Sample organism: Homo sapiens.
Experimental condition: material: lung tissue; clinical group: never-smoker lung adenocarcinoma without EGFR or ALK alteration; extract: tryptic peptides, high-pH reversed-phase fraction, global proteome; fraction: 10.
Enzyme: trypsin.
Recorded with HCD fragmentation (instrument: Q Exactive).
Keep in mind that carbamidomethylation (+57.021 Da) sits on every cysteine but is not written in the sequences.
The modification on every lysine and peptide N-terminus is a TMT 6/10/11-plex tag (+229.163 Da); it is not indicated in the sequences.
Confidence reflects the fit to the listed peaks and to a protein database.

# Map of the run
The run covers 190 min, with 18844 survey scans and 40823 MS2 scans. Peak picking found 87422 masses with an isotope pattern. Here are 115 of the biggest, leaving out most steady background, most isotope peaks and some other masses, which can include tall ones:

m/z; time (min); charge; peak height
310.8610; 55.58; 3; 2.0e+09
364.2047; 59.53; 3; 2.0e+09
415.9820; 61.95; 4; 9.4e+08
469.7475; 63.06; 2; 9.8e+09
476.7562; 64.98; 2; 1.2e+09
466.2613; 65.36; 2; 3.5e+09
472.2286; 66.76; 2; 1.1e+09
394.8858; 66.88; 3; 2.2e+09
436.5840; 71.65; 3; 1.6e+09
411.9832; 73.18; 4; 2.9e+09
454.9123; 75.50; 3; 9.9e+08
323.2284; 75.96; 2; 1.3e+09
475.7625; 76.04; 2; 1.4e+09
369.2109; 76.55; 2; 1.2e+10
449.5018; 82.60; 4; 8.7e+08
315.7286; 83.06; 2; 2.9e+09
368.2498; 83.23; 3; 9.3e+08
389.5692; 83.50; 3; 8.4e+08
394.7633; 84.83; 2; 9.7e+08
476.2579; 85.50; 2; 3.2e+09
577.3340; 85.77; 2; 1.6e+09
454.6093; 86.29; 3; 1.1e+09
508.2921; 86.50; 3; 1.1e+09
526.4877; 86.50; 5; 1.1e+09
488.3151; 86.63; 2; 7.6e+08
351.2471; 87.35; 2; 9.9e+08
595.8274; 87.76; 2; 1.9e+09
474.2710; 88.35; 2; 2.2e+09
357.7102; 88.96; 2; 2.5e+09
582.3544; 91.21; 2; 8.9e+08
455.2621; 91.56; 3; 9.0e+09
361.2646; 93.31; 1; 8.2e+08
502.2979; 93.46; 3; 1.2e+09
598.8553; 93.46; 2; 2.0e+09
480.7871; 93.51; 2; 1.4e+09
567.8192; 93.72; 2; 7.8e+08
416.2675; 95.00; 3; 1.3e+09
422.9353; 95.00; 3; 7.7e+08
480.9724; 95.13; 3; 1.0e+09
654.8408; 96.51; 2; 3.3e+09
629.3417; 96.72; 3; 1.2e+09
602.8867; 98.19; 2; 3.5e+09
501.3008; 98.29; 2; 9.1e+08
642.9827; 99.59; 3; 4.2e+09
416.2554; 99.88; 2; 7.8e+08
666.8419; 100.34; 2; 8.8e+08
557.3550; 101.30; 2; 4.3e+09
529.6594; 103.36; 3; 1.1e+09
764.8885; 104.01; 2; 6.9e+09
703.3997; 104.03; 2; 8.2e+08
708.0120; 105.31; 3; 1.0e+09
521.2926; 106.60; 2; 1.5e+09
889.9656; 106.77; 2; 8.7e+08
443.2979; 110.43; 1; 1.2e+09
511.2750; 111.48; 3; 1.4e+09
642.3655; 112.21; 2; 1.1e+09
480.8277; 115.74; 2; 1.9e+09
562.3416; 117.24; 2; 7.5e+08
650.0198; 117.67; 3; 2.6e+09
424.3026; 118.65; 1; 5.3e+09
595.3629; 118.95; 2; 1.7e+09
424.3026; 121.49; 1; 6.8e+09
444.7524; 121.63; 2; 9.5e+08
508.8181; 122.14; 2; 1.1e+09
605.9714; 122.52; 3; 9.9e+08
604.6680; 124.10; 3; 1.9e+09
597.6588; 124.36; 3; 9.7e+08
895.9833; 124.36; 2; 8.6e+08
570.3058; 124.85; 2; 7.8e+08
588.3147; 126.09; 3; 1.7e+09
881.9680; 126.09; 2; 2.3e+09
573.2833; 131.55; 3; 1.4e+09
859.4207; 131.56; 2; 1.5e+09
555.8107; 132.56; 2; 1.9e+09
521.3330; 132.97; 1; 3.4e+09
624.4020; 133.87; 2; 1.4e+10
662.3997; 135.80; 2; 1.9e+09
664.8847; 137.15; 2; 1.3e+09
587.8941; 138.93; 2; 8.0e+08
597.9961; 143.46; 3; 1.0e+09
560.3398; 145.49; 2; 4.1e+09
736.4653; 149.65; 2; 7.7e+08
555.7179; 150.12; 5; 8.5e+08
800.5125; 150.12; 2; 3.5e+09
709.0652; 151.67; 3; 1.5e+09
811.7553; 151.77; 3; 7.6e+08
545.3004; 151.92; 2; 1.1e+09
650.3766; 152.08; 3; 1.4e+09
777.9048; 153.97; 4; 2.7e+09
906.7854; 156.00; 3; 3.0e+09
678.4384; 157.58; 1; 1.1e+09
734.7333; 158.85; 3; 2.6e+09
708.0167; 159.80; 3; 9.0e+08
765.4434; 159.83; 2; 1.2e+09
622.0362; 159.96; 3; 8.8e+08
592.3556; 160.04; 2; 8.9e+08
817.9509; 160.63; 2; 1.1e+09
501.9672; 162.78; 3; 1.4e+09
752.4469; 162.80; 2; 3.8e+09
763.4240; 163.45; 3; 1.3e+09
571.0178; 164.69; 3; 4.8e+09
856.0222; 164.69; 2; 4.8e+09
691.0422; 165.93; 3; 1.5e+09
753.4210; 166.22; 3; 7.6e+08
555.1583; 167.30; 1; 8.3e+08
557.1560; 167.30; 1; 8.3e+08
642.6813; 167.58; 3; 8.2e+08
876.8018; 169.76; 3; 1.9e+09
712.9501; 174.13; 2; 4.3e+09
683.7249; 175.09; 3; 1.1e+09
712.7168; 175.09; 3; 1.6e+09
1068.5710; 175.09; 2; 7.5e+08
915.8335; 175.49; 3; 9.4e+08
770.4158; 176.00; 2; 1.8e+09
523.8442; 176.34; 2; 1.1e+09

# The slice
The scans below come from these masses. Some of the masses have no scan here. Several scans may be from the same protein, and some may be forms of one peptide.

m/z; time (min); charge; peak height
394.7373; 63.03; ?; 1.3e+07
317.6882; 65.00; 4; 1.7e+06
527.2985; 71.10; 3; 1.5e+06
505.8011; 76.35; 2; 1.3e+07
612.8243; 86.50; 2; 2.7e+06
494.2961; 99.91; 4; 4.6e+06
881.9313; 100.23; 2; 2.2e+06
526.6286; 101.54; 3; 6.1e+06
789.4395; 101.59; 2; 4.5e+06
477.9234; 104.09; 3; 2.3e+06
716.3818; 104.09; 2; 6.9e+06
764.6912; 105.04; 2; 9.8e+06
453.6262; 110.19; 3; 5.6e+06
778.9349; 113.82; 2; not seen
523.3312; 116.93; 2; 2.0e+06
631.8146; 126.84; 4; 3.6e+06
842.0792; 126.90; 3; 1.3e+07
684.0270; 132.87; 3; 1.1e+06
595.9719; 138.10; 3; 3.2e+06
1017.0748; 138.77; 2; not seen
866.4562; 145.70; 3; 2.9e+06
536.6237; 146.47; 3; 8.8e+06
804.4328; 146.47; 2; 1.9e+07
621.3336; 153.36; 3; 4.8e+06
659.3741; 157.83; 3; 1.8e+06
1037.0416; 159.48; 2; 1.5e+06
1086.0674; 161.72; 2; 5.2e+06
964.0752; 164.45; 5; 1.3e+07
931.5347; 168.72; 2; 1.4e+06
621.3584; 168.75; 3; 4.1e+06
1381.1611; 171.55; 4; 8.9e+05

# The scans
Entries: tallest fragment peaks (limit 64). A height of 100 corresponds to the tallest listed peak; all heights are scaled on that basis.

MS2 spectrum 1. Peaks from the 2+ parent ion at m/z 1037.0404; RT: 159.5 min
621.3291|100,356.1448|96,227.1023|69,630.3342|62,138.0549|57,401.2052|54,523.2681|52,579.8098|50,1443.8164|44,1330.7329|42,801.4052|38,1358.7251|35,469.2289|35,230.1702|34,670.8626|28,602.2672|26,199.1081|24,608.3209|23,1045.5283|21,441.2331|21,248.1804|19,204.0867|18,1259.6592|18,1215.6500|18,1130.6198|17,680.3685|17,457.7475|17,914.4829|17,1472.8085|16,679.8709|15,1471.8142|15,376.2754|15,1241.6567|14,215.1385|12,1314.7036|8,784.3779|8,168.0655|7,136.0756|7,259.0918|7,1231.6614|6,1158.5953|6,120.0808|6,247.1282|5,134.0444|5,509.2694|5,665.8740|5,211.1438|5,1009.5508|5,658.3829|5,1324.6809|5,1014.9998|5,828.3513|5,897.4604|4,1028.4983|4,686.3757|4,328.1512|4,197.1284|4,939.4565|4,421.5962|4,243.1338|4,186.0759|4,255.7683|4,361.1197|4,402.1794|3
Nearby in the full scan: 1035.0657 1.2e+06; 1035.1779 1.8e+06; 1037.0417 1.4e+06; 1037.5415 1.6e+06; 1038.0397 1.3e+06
Top hit: RGNEDIMITVIPEEID (prob. 99%)
Interpreted peaks:
- y1, 134.0444
- cleaved tag, 230.1702
- y2, 247.1282
- internal PEE, 356.1448
- internal IPEE, 469.2289
- b8(2+), 579.8098
- y5, 602.2672
- b9-H2O(2+), 621.3291
- b9(2+), 630.3342
- a4, 658.3829
- b10-H2O(2+), 670.8626
- b10(2+), 679.8709
- b10(2+) M+1, 680.3685
- b4, 686.3757
- b5-NH3, 784.3779
- b5, 801.4052
- b6-NH3, 897.4604
- b6, 914.4829
- b7-NH3, 1028.4983
- b7, 1045.5283
- a9, 1231.6614
- b9-H2O, 1241.6567
- b9, 1259.6592
- a10, 1330.7329
- b10, 1358.7251
- a11, 1443.8164
- b11, 1471.8142
- b11 M+1, 1472.8085

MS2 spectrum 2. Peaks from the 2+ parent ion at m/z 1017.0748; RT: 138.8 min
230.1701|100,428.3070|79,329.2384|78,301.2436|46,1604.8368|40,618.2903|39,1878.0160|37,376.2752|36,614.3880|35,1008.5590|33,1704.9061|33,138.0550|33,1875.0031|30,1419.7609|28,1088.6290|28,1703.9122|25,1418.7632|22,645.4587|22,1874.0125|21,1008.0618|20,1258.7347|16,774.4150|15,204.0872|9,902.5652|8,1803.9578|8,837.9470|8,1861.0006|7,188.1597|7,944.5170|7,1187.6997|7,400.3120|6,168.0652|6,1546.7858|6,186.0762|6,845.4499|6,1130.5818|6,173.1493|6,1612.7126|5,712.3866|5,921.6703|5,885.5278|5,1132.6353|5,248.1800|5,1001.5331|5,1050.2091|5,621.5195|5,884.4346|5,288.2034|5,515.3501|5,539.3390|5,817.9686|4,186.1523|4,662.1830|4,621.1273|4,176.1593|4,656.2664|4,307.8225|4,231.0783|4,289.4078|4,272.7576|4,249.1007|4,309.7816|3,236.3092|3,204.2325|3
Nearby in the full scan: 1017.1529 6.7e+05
Top hit: VVWCAVGEQELRK via the M+1 peak (prob. 99%)
Interpreted peaks:
- cleaved tag, 230.1701
- a1, 301.2436
- b1, 329.2384
- y1, 376.2752
- a2, 400.3120
- b2, 428.3070
- y2-NH3, 515.3501
- b3, 614.3880
- y3, 645.4587
- b4, 774.4150
- b5, 845.4499
- y5-NH3, 885.5278
- y5, 902.5652
- b6, 944.5170
- b7, 1001.5331
- precursor-NH3(2+), 1008.0618
- precursor-NH3(2+) M+1, 1008.5590
- y7, 1088.6290
- b8, 1130.5818
- y8, 1187.6997
- y9, 1258.7347
- y10, 1418.7632
- y10 M+1, 1419.7609
- y11, 1604.8368
- y12, 1703.9122
- y12 M+1, 1704.9061

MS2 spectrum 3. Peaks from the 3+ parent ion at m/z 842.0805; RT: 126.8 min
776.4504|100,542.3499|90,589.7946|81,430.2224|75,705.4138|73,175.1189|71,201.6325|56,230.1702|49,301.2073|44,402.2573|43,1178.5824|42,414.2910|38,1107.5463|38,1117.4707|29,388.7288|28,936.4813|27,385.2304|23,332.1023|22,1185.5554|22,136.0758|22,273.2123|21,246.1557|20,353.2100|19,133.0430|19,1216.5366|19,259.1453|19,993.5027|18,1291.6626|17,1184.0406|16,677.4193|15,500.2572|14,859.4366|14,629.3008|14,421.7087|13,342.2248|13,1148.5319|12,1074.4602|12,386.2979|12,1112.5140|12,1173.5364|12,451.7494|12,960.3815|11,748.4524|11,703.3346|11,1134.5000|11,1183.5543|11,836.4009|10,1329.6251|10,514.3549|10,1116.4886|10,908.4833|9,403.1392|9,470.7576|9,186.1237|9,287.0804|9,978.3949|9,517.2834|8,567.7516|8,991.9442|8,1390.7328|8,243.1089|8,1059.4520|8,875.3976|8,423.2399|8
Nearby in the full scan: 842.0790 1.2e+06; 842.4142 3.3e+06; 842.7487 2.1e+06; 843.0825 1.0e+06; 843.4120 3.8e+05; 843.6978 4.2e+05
Top hit: ALQYACGNALVCDNVEDARR (prob. 99%)
Interpreted peaks:
- Imm-C(cam), 133.0430
- Imm-Y, 136.0758
- y1, 175.1189
- y3(2+), 201.6325
- cleaved tag, 230.1702
- internal GNA, 243.1089
- y4(2+), 259.1453
- a1, 273.2123
- b1, 301.2073
- internal CGN, 332.1023
- y3-NH3, 385.2304
- a2, 386.2979
- y3, 402.2573
- internal ACGN, 403.1392
- b2, 414.2910
- y7-NH3(2+), 421.7087
- y7(2+), 430.2224
- y4-NH3, 500.2572
- a3, 514.3549
- y4, 517.2834
- b3, 542.3499
- y9(2+), 567.7516
- y5-NH3, 629.3008
- a4, 677.4193
- b4, 705.4138
- a5, 748.4524
- b5, 776.4504
- precursor-NH3(3+), 836.4009
- y7, 859.4366
- a6, 908.4833
- b6, 936.4813
- y17(2+), 991.9442
- b7, 993.5027
- b8, 1107.5463
- y19(2+), 1112.5140
- y9-H2O, 1116.4886
- y9-NH3, 1117.4707
- y9, 1134.5000
- b9, 1178.5824
- y10-NH3, 1216.5366
- b10, 1291.6626
- y11-NH3, 1329.6251
- b11, 1390.7328

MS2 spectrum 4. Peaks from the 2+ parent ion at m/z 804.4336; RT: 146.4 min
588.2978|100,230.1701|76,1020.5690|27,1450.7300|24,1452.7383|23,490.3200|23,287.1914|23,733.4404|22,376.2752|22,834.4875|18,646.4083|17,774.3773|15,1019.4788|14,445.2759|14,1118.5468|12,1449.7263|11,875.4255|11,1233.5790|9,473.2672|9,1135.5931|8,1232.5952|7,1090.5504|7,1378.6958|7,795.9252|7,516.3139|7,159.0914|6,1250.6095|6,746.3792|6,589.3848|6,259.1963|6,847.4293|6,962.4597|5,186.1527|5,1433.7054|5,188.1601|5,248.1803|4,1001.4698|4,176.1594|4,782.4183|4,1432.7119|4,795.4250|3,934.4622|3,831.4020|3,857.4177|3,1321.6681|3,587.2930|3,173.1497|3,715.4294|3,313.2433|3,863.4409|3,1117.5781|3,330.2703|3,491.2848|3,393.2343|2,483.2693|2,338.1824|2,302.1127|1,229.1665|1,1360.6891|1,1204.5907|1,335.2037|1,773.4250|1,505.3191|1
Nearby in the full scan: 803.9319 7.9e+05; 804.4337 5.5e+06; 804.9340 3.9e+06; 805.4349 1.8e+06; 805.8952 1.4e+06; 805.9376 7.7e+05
Top hit: GWDWTSGVNK (prob. 99%)
Interpreted peaks:
- Imm-W, 159.0914
- cleaved tag, 230.1701
- a1, 259.1963
- b1, 287.1914
- internal WD, 302.1127
- y1, 376.2752
- a2, 445.2759
- b2, 473.2672
- y2, 490.3200
- b3, 588.2978
- y3, 589.3848
- y4, 646.4083
- y5-H2O, 715.4294
- y5, 733.4404
- a4, 746.3792
- b4, 774.3773
- precursor-H2O(2+), 795.4250
- precursor-NH3(2+), 795.9252
- y6, 834.4875
- a5, 847.4293
- b5-H2O, 857.4177
- b5, 875.4255
- a6, 934.4622
- b6, 962.4597
- b7-H2O, 1001.4698
- b7, 1019.4788
- y7, 1020.5690
- a8, 1090.5504
- y8-H2O, 1117.5781
- b8, 1118.5468
- y8, 1135.5931
- a9, 1204.5907
- b9, 1232.5952
- y9, 1321.6681

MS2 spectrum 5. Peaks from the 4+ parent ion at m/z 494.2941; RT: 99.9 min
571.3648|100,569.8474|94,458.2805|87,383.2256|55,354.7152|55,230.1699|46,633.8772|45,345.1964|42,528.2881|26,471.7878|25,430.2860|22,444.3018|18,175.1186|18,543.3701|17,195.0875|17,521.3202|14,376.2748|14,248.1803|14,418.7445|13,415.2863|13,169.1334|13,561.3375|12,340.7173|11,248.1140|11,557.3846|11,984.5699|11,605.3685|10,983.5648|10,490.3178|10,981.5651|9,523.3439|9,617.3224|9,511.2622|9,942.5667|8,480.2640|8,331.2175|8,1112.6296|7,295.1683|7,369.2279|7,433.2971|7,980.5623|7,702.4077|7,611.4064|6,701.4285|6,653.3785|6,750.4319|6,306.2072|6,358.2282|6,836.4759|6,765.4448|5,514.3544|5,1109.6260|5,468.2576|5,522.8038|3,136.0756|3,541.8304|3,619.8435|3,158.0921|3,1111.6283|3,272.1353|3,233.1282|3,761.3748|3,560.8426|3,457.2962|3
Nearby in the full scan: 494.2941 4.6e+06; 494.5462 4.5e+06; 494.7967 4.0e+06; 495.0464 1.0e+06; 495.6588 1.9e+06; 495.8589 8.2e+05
Top hit: DLIHGAPVGKPAANR (prob. 90%)
Interpreted peaks:
- y1-NH3, 158.0921
- y1, 175.1186
- internal HG, 195.0875
- cleaved tag, 230.1699
- y2-NH3, 272.1353
- b1, 345.1964
- b4(2+), 354.7152
- b5(2+), 383.2256
- internal GK, 415.2863
- b6(2+), 418.7445
- a2, 430.2860
- b2, 458.2805
- y7(2+), 471.7878
- y5-NH3, 511.2622
- internal VGK, 514.3544
- y8(2+), 521.3202
- y5, 528.2881
- a3, 543.3701
- y9-NH3(2+), 561.3375
- y9(2+), 569.8474
- b3, 571.3648
- y10(2+), 605.3685
- internal PVGK, 611.4064
- y11(2+), 633.8772
- y12(2+), 702.4077
- y13-NH3(2+), 750.4319
- b5, 765.4448
- b6, 836.4759
- y7, 942.5667

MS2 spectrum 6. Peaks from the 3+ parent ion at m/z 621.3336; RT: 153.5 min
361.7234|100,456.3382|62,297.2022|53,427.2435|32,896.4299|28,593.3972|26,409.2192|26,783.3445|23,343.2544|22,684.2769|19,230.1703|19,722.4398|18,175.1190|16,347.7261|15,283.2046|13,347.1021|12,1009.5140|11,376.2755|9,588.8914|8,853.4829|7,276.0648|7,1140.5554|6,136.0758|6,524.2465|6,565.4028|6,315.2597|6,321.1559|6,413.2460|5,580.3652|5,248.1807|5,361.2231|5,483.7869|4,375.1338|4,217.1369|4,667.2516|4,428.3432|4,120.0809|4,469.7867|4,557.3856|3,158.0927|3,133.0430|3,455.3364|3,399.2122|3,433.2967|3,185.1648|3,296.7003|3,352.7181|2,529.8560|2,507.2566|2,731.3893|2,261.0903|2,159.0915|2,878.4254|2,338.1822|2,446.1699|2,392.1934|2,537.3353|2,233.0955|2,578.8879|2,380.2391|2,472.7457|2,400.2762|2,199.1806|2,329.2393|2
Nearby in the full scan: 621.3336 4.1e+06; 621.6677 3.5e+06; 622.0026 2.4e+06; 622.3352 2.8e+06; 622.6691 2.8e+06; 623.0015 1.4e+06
Top hit: LLHEMILVCDAYR (prob. 99%)
Interpreted peaks:
- Imm-C(cam), 133.0430
- Imm-Y, 136.0758
- y1-NH3, 158.0927
- y1, 175.1190
- cleaved tag, 230.1703
- internal EM-CO, 233.0955
- internal EM, 261.0903
- internal CD, 276.0648
- b3(2+), 297.2022
- a1, 315.2597
- y2-NH3, 321.1559
- y2, 338.1822
- b1, 343.2544
- internal CDA, 347.1021
- b4-H2O(2+), 352.7181
- b4(2+), 361.7234
- internal VCD, 375.1338
- y3-NH3, 392.1934
- y3, 409.2192
- b5(2+), 427.2435
- a2, 428.3432
- internal VCDA, 446.1699
- b2, 456.3382
- b6(2+), 483.7869
- y4, 524.2465
- a3, 565.4028
- b3, 593.3972
- y5-NH3, 667.2516
- y5, 684.2769
- b4, 722.4398
- y6, 783.3445
- b5, 853.4829
- y7-H2O, 878.4254
- y7, 896.4299
- y8, 1009.5140
- y9, 1140.5554

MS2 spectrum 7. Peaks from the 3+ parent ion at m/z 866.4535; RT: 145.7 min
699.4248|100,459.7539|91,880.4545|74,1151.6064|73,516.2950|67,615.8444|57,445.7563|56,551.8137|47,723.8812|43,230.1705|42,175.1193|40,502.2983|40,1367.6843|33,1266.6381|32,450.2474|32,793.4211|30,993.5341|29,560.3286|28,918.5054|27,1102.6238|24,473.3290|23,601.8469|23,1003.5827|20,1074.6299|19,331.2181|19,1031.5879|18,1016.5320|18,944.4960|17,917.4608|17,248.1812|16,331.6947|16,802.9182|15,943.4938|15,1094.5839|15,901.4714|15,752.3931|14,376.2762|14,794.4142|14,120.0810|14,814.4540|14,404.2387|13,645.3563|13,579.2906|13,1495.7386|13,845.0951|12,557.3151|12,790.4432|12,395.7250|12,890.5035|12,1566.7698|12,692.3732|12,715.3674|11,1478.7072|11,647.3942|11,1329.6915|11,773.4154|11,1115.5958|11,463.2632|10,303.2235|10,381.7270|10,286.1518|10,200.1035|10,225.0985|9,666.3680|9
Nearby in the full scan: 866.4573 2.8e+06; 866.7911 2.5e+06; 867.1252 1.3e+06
Top hit: RFEQQLAQTDGTLSTLEFQR (prob. 99%)
Interpreted peaks:
- Imm-F, 120.0810
- y1, 175.1193
- internal AQ, 200.1035
- cleaved tag, 230.1705
- y2-NH3, 286.1518
- b3(2+), 331.6947
- b4(2+), 395.7250
- y3, 450.2474
- b5(2+), 459.7539
- b6(2+), 516.2950
- b7(2+), 551.8137
- y4, 579.2906
- b8(2+), 615.8444
- b3-NH3, 645.3563
- b9(2+), 666.3680
- y5, 692.3732
- b10-NH3(2+), 715.3674
- b10(2+), 723.8812
- b11(2+), 752.3931
- b4-NH3, 773.4154
- b4, 790.4432
- y6, 793.4211
- b12(2+), 802.9182
- y7, 880.4545
- a5, 890.5035
- b5-NH3, 901.4714
- b5, 918.5054
- b15-H2O(2+), 944.4960
- y8, 993.5341
- b6, 1031.5879
- a7, 1074.6299
- y9, 1094.5839
- b7, 1102.6238
- y10, 1151.6064
- y11, 1266.6381
- y12, 1367.6843
- y13-NH3, 1478.7072
- y13, 1495.7386
- y14, 1566.7698

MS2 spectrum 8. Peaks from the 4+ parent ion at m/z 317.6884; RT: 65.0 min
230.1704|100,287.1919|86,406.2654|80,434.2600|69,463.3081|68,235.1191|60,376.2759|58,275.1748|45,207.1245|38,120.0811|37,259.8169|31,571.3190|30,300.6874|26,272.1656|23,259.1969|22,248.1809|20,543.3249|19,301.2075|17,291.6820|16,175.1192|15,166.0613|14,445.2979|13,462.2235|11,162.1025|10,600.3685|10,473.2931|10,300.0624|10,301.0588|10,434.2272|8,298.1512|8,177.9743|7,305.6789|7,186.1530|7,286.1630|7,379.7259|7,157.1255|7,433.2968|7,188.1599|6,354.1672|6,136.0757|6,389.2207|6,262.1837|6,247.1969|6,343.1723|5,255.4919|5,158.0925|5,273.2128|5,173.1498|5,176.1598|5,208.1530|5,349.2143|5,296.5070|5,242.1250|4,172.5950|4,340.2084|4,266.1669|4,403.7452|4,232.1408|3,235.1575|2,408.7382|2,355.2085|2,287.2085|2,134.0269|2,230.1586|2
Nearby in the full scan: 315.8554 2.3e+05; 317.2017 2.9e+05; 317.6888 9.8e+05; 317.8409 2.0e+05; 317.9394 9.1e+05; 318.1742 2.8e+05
Top hit: GFHPHSK (prob. 99%)
Interpreted peaks:
- Imm-F, 120.0811
- internal HP-CO, 207.1245
- cleaved tag, 230.1704
- internal HP, 235.1191
- a1, 259.1969
- b3(2+), 286.1630
- b1, 287.1919
- y3-H2O(2+), 291.6820
- y3(2+), 300.6874
- y4-H2O(2+), 340.2084
- y4(2+), 349.2143
- y1, 376.2759
- a2, 406.2654
- y5-H2O(2+), 408.7382
- b2, 434.2600
- y2-H2O, 445.2979
- y2, 463.3081
- a3, 543.3249
- b3, 571.3190
- y3, 600.3685

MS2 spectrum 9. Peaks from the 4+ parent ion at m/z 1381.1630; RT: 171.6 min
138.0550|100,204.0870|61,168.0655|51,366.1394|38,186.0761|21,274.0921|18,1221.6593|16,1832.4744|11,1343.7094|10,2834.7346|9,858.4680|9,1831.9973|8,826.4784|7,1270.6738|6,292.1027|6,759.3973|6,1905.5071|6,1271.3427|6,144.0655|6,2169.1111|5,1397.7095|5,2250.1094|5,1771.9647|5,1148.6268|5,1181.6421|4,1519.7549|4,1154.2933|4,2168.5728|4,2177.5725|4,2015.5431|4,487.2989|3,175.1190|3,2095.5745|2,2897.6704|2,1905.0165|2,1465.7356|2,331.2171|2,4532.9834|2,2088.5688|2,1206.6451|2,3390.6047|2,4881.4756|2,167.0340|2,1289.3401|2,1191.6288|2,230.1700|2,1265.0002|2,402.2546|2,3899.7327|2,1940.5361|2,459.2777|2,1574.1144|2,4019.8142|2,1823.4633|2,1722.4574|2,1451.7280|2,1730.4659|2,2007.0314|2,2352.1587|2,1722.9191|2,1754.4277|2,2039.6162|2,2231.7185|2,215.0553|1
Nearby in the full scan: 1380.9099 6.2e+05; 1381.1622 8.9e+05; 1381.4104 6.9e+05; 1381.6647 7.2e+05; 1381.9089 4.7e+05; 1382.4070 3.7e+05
Top hit: TAGWNVPIGTLRPFLN[Glycan:HexNAc4Hex5Fuc1NeuAc1]WTGPPEPIEAAVAR via the M+2 peak (prob. 90%)
Interpreted peaks:
- HexNAc fragment oxonium, 138.0550
- HexNAc fragment oxonium, 144.0655
- HexNAc-2H2O oxonium, 168.0655
- y1, 175.1190
- HexNAc-H2O oxonium, 186.0761
- HexNAc oxonium, 204.0870
- cleaved tag, 230.1700
- NeuAc-H2O oxonium, 274.0921
- NeuAc oxonium, 292.1027
- b1, 331.2171
- HexHexNAc oxonium, 366.1394
- b2, 402.2546
- b3, 459.2777
- y5, 487.2989
- b5, 759.3973
- y8, 826.4784
- b6, 858.4680
- y12, 1206.6451
- Y1(3+), 1221.6593
- Y2(3+), 1289.3401
- Y1(2+), 1831.9973
- Y1+Fuc(2+), 1905.0165
- Y1+Fuc(2+) M+1, 1905.5071
- Y4(2+), 2095.5745

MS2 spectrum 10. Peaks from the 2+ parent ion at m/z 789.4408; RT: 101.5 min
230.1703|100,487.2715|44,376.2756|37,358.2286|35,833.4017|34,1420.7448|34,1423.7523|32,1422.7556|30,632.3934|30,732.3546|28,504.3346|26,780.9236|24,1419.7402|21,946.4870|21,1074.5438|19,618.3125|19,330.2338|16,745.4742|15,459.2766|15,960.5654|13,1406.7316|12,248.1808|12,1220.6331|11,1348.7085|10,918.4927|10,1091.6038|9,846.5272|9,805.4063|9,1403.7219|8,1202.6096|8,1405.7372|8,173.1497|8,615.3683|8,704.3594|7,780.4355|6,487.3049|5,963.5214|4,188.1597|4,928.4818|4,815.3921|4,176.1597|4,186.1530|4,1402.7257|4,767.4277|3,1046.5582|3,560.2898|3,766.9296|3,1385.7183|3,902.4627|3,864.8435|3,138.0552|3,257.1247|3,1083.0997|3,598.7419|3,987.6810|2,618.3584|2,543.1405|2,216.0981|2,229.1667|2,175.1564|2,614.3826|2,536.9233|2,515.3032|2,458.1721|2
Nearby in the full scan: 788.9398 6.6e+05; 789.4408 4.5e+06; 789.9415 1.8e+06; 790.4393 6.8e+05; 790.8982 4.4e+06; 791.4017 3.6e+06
Top hit: QEMNTLQQK (prob. 99%)
Interpreted peaks:
- internal NT, 216.0981
- cleaved tag, 230.1703
- internal QQ, 257.1247
- a1, 330.2338
- b1, 358.2286
- y1, 376.2756
- a2, 459.2766
- b2, 487.2715
- y2-NH3, 487.3049
- y2, 504.3346
- y3-H2O, 614.3826
- y3-NH3, 615.3683
- b3, 618.3125
- y3, 632.3934
- a4, 704.3594
- b4, 732.3546
- y4, 745.4742
- precursor-H2O(2+), 780.4355
- precursor-NH3(2+), 780.9236
- a5, 805.4063
- b5-H2O, 815.3921
- b5, 833.4017
- y5, 846.5272
- a6, 918.4927
- b6-H2O, 928.4818
- b6, 946.4870
- y6, 960.5654
- b7, 1074.5438
- y7, 1091.6038
- b8, 1202.6096

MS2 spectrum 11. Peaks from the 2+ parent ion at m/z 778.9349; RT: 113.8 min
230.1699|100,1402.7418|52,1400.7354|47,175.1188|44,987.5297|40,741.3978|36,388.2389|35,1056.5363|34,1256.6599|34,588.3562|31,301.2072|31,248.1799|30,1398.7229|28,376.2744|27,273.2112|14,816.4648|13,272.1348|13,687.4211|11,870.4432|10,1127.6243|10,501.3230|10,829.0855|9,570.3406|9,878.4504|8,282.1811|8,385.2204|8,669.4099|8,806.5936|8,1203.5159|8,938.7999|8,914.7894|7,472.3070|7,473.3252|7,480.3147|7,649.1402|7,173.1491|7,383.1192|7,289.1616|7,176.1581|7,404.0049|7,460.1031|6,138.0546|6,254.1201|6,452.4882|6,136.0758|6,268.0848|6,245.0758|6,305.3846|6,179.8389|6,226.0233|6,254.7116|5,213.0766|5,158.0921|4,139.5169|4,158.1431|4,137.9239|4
Top hit: ASISVEGNPALNR (prob. 99%)
Interpreted peaks:
- y1-NH3, 158.0921
- y1, 175.1188
- cleaved tag, 230.1699
- y2-NH3, 272.1348
- a1, 273.2112
- internal PAL, 282.1811
- y2, 289.1616
- b1, 301.2072
- y3-NH3, 385.2204
- b2, 388.2389
- a3, 473.3252
- b3, 501.3230
- y5, 570.3406
- b4, 588.3562
- b5-H2O, 669.4099
- b5, 687.4211
- y7, 741.3978
- b6, 816.4648
- y8, 870.4432
- b8, 987.5297
- y10, 1056.5363
- y12, 1256.6599

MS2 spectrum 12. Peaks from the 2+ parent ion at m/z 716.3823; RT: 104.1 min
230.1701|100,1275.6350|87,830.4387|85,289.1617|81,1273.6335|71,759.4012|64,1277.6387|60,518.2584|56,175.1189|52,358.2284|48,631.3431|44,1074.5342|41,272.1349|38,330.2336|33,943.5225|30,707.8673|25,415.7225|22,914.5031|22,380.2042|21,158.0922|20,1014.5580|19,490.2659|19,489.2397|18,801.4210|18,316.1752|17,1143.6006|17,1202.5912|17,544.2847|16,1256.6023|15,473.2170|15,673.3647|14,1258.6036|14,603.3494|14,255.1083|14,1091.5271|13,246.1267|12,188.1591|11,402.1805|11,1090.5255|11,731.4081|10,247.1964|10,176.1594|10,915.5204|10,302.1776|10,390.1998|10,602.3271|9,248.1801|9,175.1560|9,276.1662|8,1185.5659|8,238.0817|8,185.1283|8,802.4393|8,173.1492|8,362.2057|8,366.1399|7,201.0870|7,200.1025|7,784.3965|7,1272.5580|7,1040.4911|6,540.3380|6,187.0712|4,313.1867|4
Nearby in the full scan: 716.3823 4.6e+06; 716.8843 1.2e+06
Top hit: QCIQAIAENR (prob. 99%)
Interpreted peaks:
- y1-NH3, 158.0922
- y1, 175.1189
- internal AI, 185.1283
- internal QA, 200.1025
- internal AE, 201.0870
- cleaved tag, 230.1701
- y2-NH3, 272.1349
- y2, 289.1617
- internal IQA, 313.1867
- a1, 330.2336
- b1, 358.2284
- internal CIQ, 402.1805
- internal CIQA, 473.2170
- y4, 489.2397
- a2, 490.2659
- b2, 518.2584
- y5, 602.3271
- a3, 603.3494
- b3, 631.3431
- y6, 673.3647
- precursor-NH3(2+), 707.8673
- a4, 731.4081
- b4, 759.4012
- y7-NH3, 784.3965
- y7, 801.4210
- a5, 802.4393
- b5, 830.4387
- y8, 914.5031
- b6, 943.5225
- b7, 1014.5580
- y9, 1074.5342
- b8, 1143.6006

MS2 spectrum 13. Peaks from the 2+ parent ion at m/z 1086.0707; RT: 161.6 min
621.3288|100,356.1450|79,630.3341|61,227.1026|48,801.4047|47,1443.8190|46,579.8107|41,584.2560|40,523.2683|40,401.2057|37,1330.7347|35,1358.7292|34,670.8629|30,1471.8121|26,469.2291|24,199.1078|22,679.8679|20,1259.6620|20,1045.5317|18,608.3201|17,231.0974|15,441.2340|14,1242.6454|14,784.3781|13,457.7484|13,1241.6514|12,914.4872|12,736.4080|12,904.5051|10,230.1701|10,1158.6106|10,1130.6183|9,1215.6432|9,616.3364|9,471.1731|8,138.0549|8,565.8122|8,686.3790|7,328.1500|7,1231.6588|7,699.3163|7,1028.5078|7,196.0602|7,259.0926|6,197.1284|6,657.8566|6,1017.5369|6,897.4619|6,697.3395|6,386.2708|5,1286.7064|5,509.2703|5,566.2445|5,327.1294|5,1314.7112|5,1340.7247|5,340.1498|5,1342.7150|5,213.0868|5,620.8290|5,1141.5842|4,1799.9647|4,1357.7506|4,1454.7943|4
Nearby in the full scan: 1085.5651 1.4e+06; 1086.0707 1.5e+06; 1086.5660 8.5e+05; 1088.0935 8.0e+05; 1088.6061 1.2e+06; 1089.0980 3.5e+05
Top hit: RGNEDIMITVIPEEIDP via the M+1 peak (prob. 99%)
Interpreted peaks:
- internal PE-CO, 199.1078
- y2-H2O, 213.0868
- internal PE, 227.1026
- cleaved tag, 230.1701
- y2, 231.0974
- internal EE, 259.0926
- internal PEE, 356.1450
- b1, 386.2708
- internal IPEE, 469.2291
- b8(2+), 579.8107
- y5-H2O, 584.2560
- b9-H2O(2+), 621.3288
- b9(2+), 630.3341
- b10-H2O(2+), 670.8629
- b10(2+), 679.8679
- b4, 686.3790
- y6, 699.3163
- b11(2+), 736.4080
- b5-NH3, 784.3781
- b5, 801.4047
- b6-NH3, 897.4619
- b6, 914.4872
- a7, 1017.5369
- b7-NH3, 1028.5078
- b7, 1045.5317
- a8, 1130.6183
- b8-NH3, 1141.5842
- b8, 1158.6106
- a9, 1231.6588
- b9-H2O, 1241.6514
- b9-NH3, 1242.6454
- b9, 1259.6620
- a10, 1330.7347
- b10-H2O, 1340.7247
- b10, 1358.7292
- a11, 1443.8190
- b11-NH3, 1454.7943
- b11, 1471.8121

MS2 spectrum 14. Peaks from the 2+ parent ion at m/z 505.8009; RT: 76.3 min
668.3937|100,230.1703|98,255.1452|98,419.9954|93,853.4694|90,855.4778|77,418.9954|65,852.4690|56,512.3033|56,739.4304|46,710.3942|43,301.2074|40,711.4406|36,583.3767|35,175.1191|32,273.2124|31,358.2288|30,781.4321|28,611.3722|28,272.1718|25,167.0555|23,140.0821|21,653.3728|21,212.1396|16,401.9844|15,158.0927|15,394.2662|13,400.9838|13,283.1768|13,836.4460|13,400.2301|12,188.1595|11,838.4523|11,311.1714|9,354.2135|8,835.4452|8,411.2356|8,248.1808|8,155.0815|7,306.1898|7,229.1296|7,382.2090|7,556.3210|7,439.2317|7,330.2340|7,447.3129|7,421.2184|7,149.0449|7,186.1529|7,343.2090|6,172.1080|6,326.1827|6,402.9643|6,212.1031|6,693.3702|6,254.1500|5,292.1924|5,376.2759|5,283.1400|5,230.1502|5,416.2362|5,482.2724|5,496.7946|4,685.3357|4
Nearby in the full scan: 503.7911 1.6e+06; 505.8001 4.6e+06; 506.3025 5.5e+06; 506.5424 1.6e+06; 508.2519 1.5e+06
Top hit: AGPGVGAPR (prob. 99%)
Interpreted peaks:
- internal GP, 155.0815
- y1-NH3, 158.0927
- y1, 175.1191
- internal GPG, 212.1031
- cleaved tag, 230.1703
- internal PGV, 254.1500
- y2-NH3, 255.1452
- y2, 272.1718
- a1, 273.2124
- b1, 301.2074
- internal GPGV, 311.1714
- y3-NH3, 326.1827
- a2, 330.2340
- y3, 343.2090
- b2, 358.2288
- internal PGVGA, 382.2090
- y4, 400.2301
- y5-NH3, 482.2724
- precursor-H2O(2+), 496.7946
- b4, 512.3033
- y6, 556.3210
- a5, 583.3767
- b5, 611.3722
- y7, 653.3728
- b6, 668.3937
- y8-NH3, 693.3702
- y8, 710.3942
- a7, 711.4406
- b7, 739.4304

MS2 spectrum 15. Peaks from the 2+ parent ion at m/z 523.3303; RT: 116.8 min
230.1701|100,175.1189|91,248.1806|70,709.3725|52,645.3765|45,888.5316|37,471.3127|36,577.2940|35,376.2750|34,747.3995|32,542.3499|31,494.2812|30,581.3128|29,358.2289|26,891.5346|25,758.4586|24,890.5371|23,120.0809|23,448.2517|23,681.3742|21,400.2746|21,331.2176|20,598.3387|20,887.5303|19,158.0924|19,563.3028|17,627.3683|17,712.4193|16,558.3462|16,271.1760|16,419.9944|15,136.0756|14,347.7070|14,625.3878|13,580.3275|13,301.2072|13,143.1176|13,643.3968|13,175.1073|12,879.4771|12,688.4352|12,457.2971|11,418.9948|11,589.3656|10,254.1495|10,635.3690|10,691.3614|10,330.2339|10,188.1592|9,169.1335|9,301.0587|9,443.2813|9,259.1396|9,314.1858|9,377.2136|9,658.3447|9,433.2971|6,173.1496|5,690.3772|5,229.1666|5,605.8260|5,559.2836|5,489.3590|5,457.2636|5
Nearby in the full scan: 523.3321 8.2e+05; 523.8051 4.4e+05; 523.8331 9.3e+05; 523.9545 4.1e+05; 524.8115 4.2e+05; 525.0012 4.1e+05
Top hit: QVTSLLR (prob. 99%)
Interpreted peaks:
- y1-NH3, 158.0924
- y1, 175.1189
- cleaved tag, 230.1701
- y2-NH3, 271.1760
- a1, 330.2339
- b1, 358.2289
- b2, 457.2971
- b3, 558.3462
- y5, 589.3656
- b4-H2O, 627.3683
- b4, 645.3765
- y6, 688.4352
- b5, 758.4586
Likely also present: TYSQIGIEATTR [z=3] - y3 377.2136, y4 448.2517, b2 494.2812, y5 577.2940, b3 581.3128, y6 690.3772, b4 709.3725, y7 747.3995, b6 879.4771

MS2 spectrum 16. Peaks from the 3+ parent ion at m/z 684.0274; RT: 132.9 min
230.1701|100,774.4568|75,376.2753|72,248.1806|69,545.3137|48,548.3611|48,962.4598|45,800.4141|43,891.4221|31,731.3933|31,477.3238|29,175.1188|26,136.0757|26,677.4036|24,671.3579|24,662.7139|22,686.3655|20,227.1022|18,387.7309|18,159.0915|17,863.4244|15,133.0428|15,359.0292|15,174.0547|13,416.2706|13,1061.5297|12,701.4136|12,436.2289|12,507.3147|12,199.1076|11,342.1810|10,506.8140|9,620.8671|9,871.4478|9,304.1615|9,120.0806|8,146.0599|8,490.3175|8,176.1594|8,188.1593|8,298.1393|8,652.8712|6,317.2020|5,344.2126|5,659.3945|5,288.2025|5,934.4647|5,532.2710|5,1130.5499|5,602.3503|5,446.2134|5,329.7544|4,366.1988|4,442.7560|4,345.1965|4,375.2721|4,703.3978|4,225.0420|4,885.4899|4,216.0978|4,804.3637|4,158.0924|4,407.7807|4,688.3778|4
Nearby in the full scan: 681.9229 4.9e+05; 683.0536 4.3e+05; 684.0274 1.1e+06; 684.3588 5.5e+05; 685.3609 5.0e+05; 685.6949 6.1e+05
Top hit: SVQ[Deamidated]WCAVSQPEATK (prob. 99%)
Interpreted peaks:
- Imm-C(cam), 133.0428
- Imm-W, 159.0915
- internal PE-CO, 199.1076
- internal SQ, 216.0978
- internal PE, 227.1022
- cleaved tag, 230.1701
- internal PEA, 298.1393
- b1, 317.2020
- y1, 376.2753
- y5(2+), 387.7309
- b2, 416.2706
- y6-H2O(2+), 442.7560
- y2, 477.3238
- b3, 545.3137
- y3, 548.3611
- y4-H2O, 659.3945
- y4, 677.4036
- a4, 703.3978
- b4, 731.3933
- y5, 774.4568
- a5, 863.4244
- y6-NH3, 885.4899
- b5, 891.4221
- a6, 934.4647
- b6, 962.4598
- b7, 1061.5297
- b8-H2O, 1130.5499

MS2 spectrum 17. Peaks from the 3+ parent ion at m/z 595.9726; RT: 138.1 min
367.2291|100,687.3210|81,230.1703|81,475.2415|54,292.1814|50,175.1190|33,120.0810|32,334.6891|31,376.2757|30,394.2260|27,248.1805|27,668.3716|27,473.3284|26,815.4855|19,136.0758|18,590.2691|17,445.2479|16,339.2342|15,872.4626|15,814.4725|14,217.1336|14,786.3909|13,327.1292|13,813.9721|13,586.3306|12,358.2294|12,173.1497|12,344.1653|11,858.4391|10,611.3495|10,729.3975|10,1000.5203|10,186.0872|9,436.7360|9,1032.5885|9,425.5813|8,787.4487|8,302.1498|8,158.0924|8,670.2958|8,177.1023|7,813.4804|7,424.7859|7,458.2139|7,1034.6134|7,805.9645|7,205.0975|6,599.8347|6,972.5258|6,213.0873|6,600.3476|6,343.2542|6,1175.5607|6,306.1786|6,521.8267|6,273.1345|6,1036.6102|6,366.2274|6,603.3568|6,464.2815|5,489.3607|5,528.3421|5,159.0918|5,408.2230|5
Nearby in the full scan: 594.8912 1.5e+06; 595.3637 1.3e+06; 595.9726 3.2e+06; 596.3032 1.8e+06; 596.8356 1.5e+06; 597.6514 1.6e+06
Top hit: HPFGFGQVPDNWR (prob. 99%)
Interpreted peaks:
- Imm-F, 120.0810
- y1-NH3, 158.0924
- Imm-W, 159.0918
- y1, 175.1190
- internal FG-CO, 177.1023
- internal GQ, 186.0872
- internal FG, 205.0975
- internal PD, 213.0873
- cleaved tag, 230.1703
- internal PFG, 302.1498
- b3(2+), 306.1786
- internal PDN, 327.1292
- b4(2+), 334.6891
- a1, 339.2342
- y5(2+), 344.1653
- b1, 367.2291
- b5(2+), 408.2230
- b6(2+), 436.7360
- y3-NH3, 458.2139
- b2, 464.2815
- y3, 475.2415
- y4, 590.2691
- b3, 611.3495
- b4, 668.3716
- y5-NH3, 670.2958
- y5, 687.3210
- y6, 786.3909
- b6, 872.4626
- a7, 972.5258
- b7, 1000.5203
- y10, 1175.5607

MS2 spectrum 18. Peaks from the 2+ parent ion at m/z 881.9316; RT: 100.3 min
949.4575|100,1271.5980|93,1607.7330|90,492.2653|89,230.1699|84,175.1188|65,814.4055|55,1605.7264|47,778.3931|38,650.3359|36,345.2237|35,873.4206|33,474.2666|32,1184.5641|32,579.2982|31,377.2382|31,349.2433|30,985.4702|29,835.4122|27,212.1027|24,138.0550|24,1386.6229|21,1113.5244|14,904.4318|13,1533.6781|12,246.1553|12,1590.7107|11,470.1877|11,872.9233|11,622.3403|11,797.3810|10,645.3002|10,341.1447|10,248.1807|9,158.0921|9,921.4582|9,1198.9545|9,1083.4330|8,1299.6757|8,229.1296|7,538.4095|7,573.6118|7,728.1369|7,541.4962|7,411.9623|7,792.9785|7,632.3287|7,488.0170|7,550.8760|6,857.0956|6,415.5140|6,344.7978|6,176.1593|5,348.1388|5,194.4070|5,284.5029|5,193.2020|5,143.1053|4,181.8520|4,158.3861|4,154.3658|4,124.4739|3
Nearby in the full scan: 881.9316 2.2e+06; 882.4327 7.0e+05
Top hit: FDSAQGNPNEEVAR (prob. 99%)
Interpreted peaks:
- y1-NH3, 158.0921
- y1, 175.1188
- internal NP, 212.1027
- y2-NH3, 229.1296
- cleaved tag, 230.1699
- y2, 246.1553
- internal PNE, 341.1447
- y3, 345.2237
- a1, 349.2433
- b1, 377.2382
- internal PNEE, 470.1877
- y4, 474.2666
- b2, 492.2653
- b3, 579.2982
- a4, 622.3403
- b4-H2O, 632.3287
- b4, 650.3359
- b5, 778.3931
- y7-NH3, 797.3810
- y7, 814.4055
- b6, 835.4122
- precursor-H2O(2+), 872.9233
- precursor-NH3(2+), 873.4206
- a7, 921.4582
- b7, 949.4575
- y9, 985.4702
- y10, 1113.5244
- y11, 1184.5641
- y12, 1271.5980
- y13, 1386.6229

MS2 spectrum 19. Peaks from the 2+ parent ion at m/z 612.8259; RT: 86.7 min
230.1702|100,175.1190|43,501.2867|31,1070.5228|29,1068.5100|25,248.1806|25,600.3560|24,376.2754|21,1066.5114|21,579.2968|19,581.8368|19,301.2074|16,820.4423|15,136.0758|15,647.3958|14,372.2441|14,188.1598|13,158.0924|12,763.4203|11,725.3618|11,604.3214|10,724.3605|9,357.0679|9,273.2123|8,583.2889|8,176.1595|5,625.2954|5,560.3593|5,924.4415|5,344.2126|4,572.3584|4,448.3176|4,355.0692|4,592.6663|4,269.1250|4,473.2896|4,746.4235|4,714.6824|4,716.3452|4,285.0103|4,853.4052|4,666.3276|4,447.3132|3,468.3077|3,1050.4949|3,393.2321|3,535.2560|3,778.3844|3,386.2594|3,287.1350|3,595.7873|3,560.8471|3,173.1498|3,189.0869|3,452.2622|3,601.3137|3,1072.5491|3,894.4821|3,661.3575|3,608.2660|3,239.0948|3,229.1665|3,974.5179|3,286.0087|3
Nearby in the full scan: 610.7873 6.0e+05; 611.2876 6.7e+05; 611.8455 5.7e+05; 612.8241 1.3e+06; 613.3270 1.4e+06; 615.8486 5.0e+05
Top hit: AAEVYGTER (prob. 99%)
Interpreted peaks:
- Imm-Y, 136.0758
- y1-NH3, 158.0924
- y1, 175.1190
- cleaved tag, 230.1702
- a1, 273.2123
- y2-NH3, 287.1350
- b1, 301.2074
- b2, 372.2441
- a3, 473.2896
- b3, 501.2867
- a4, 572.3584
- b4, 600.3560
- y5-NH3, 608.2660
- y5, 625.2954
- y6, 724.3605
- b5, 763.4203
- b6, 820.4423
- y7, 853.4052
- y8, 924.4415

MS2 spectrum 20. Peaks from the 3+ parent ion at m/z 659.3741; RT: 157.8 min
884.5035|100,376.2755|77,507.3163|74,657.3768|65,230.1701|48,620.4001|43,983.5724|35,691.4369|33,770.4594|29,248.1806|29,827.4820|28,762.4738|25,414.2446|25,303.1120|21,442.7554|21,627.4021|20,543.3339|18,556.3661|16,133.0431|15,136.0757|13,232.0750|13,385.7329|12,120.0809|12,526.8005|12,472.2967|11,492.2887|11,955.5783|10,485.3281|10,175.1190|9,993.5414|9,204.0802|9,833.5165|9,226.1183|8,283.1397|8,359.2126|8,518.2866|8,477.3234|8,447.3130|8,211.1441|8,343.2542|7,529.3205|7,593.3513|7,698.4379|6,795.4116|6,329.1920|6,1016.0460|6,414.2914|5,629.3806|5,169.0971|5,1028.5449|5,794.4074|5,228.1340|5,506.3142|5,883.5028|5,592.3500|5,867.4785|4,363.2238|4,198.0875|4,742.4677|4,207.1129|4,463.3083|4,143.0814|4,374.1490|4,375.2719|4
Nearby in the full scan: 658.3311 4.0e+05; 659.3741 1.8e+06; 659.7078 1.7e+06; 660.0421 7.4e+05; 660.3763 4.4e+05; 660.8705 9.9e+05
Top hit: ELANLGGVCAAALMK (prob. 99%)
Interpreted peaks:
- Imm-C(cam), 133.0431
- internal AA, 143.0814
- internal CA-CO, 204.0802
- internal NL, 228.1340
- cleaved tag, 230.1701
- internal CA, 232.0750
- internal CAA, 303.1120
- b1, 359.2126
- internal GGVC, 374.1490
- y1, 376.2755
- b2, 472.2967
- y2, 507.3163
- b3, 543.3339
- y3, 620.4001
- a4, 629.3806
- b4, 657.3768
- y4, 691.4369
- a5, 742.4677
- y5, 762.4738
- b5, 770.4594
- b6, 827.4820
- y6, 833.5165
- b7-NH3, 867.4785
- b7, 884.5035
- a8, 955.5783
- b8, 983.5724
- y7, 993.5414

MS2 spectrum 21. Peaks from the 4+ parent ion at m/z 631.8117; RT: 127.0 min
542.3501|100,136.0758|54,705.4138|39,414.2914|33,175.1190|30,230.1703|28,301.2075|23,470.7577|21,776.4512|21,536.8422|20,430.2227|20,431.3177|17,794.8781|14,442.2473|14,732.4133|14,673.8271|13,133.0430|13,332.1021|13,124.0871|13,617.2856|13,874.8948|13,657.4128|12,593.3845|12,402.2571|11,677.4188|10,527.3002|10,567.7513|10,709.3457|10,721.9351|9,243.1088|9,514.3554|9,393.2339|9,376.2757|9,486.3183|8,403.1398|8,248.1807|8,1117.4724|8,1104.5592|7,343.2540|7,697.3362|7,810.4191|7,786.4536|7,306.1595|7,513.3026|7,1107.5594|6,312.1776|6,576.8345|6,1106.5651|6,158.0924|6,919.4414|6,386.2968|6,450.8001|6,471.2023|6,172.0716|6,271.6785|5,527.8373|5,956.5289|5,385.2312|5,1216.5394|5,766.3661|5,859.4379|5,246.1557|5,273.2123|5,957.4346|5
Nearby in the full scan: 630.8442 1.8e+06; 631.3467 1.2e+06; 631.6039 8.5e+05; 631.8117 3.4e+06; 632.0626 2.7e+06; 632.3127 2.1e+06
The same neutral mass as scan 3, in a different charge state and at about the same time. The peaks in common include scan 3's b3, b4, b5, y1, y3, y7, y7(2+) and y9(2+).
Top hit: ALQYACGNALVCDNVEDARR (prob. 99%)
Interpreted peaks:
- Imm-C(cam), 133.0430
- Imm-Y, 136.0758
- y1-NH3, 158.0924
- internal GN, 172.0716
- y1, 175.1190
- cleaved tag, 230.1703
- internal GNA, 243.1088
- a1, 273.2123
- b1, 301.2075
- internal CGN, 332.1021
- y3-NH3, 385.2312
- a2, 386.2968
- y3, 402.2571
- internal ACGN, 403.1398
- b2, 414.2914
- y7(2+), 430.2227
- a3, 514.3554
- b3, 542.3501
- y9(2+), 567.7513
- y10(2+), 617.2856
- y11(2+), 673.8271
- a4, 677.4188
- b4, 705.4138
- y12(2+), 709.3457
- y13(2+), 766.3661
- b5, 776.4512
- y14(2+), 794.8781
- y7, 859.4379
- y15(2+), 874.8948
- y8-NH3, 957.4346
- y9-NH3, 1117.4724
- y10-NH3, 1216.5394

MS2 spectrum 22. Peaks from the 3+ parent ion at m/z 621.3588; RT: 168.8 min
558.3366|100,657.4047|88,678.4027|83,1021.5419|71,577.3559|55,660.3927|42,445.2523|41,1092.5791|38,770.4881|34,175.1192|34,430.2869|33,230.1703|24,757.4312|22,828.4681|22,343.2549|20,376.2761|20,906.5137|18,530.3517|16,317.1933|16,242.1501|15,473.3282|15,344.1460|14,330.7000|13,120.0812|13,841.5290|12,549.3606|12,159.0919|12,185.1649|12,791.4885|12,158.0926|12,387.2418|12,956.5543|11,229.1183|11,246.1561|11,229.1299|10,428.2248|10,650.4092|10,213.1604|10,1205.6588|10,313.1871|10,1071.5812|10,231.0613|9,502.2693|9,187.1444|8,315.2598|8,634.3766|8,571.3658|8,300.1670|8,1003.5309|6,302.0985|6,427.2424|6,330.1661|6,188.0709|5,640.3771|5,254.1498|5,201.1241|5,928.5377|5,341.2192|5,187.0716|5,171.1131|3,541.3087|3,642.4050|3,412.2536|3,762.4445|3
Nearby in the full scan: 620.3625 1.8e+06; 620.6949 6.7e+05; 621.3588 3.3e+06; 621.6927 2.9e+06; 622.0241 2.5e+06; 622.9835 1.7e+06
Top hit: LSFTLDDALVLQAAR (prob. 99%)
Interpreted peaks:
- Imm-F, 120.0812
- y1-NH3, 158.0926
- y1, 175.1192
- internal LV-CO, 185.1649
- internal DA, 187.0716
- internal LD-CO, 201.1241
- internal LV, 213.1604
- internal LD, 229.1183
- y2-NH3, 229.1299
- cleaved tag, 230.1703
- internal DD, 231.0613
- internal LQ, 242.1501
- y2, 246.1561
- y3-NH3, 300.1670
- internal DDA, 302.0985
- internal LQA, 313.1871
- a1, 315.2598
- y3, 317.1933
- internal TLD, 330.1661
- internal VLQ, 341.2192
- b1, 343.2549
- internal LDD, 344.1460
- internal VLQA, 412.2536
- y4-H2O, 427.2424
- y4-NH3, 428.2248
- b2, 430.2869
- y4, 445.2523
- y5-NH3, 541.3087
- a3, 549.3606
- y5, 558.3366
- b3, 577.3559
- y6-NH3, 640.3771
- a4, 650.4092
- y6, 657.4047
- b4-H2O, 660.3927
- b4, 678.4027
- y7, 770.4881
- b5, 791.4885
- y8, 841.5290
- b6, 906.5137
- y9, 956.5543
- b7-H2O, 1003.5309
- b7, 1021.5419
- y10, 1071.5812
- b8, 1092.5791
- b9, 1205.6588

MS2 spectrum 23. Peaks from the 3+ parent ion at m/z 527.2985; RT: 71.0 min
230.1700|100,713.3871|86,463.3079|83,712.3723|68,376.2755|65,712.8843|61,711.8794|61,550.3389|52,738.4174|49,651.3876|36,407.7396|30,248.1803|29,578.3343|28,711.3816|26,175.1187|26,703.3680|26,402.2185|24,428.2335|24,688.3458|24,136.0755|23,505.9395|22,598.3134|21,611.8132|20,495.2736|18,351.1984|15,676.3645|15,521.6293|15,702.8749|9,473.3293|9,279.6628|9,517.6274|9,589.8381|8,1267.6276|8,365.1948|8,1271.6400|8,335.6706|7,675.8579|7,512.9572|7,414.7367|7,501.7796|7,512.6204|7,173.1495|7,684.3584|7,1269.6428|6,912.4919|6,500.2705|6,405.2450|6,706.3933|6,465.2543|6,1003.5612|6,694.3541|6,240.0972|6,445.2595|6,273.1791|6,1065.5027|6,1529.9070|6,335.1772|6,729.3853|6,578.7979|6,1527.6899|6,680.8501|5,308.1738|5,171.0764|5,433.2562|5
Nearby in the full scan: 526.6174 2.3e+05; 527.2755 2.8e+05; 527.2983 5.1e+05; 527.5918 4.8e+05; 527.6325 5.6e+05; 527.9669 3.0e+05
Top hit: GDRGNISTSSK (prob. 99%)
Interpreted peaks:
- cleaved tag, 230.1700
- b3(2+), 279.6628
- b4(2+), 308.1738
- b5(2+), 365.1948
- y1, 376.2755
- b2, 402.2185
- y2, 463.3079
- b7(2+), 465.2543
- y3, 550.3389
- y9(2+), 589.8381
- b4-NH3, 598.3134
- y4, 651.3876
- b5, 729.3853
- y5, 738.4174

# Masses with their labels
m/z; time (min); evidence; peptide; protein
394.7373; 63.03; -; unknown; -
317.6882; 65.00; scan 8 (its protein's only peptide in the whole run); GFHPHSK; STAMBP (rests on one peptide)
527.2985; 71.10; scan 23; GDRGNISTSSK; MYCBP2
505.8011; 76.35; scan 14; AGPGVGAPR; PPP1R18
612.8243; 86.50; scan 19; AAEVYGTER; LTF
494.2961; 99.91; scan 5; DLIHGAPVGKPAANR; SMC1A
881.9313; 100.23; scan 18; FDSAQGNPNEEVAR; FOLR2
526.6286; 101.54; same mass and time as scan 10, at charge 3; QEMNTLQQK; SMC1A
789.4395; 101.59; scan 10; QEMNTLQQK; SMC1A
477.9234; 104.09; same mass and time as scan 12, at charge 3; QCIQAIAENR; LTF
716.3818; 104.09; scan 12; QCIQAIAENR; LTF
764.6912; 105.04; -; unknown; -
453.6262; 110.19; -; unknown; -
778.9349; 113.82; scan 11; ASISVEGNPALNR; DYNC1I2
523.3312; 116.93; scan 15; QVTSLLR; MYCBP2
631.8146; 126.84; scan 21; ALQYACGNALVCDNVEDARR; SMC1A
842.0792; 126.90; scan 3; ALQYACGNALVCDNVEDARR; SMC1A
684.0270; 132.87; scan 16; SVQ[Deamidated]WCAVSQPEATK; LTF
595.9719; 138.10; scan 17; HPFGFGQVPDNWR; LOXL1
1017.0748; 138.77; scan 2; VVWCAVGEQELRK via the M+1 peak; LTF
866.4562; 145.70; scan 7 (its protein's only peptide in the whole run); RFEQQLAQTDGTLSTLEFQR; CHMP4A (rests on one peptide)
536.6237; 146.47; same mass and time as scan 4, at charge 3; GWDWTSGVNK; FOLR2
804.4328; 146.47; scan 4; GWDWTSGVNK; FOLR2
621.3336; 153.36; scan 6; LLHEMILVCDAYR; COPB1
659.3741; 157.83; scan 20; ELANLGGVCAAALMK; MYCBP2
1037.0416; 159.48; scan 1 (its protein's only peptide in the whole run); RGNEDIMITVIPEEID; HTRA1 (rests on one peptide)
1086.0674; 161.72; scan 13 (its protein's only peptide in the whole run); RGNEDIMITVIPEEIDP via the M+1 peak; HTRA1 (rests on one peptide)
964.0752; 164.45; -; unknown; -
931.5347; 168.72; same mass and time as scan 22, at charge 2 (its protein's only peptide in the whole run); LSFTLDDALVLQAAR; FBXL8 (rests on one peptide)
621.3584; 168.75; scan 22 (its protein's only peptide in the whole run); LSFTLDDALVLQAAR; FBXL8 (rests on one peptide)
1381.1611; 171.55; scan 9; TAGWNVPIGTLRPFLN[Glycan:HexNAc4Hex5Fuc1NeuAc1]WTGPPEPIEAAVAR via the M+2 peak; LTF

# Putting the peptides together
- Scans 1 and 13: 2 peptides of Serine protease HTRA1 (HTRA1, Q92743). These scans cover residues 464-480 of its 480 residues.
- Scans 2, 9, 12, 16 and 19: 5 peptides of Lactotransferrin (LTF, P02788). These scans cover residues 24-37, 63-72, 97-105, 141-170 and 364-376 of its 710 residues.
- Scans 3, 5, 10 and 21: 3 peptides of Structural maintenance of chromosomes protein 1A (SMC1A, Q14683). These scans cover residues 63-77, 608-627 and 1001-1009 of its 1233 residues.
- Scans 4 and 18: 2 peptides of Folate receptor beta (FOLR2, P14207). These scans cover residues 153-162 and 208-221 of its 255 residues.
- Scans 15, 20 and 23: 3 peptides of E3 ubiquitin-protein ligase MYCBP2 (MYCBP2, O75592). These scans cover residues 2161-2175, 2714-2724 and 4057-4063 of its 4678 residues.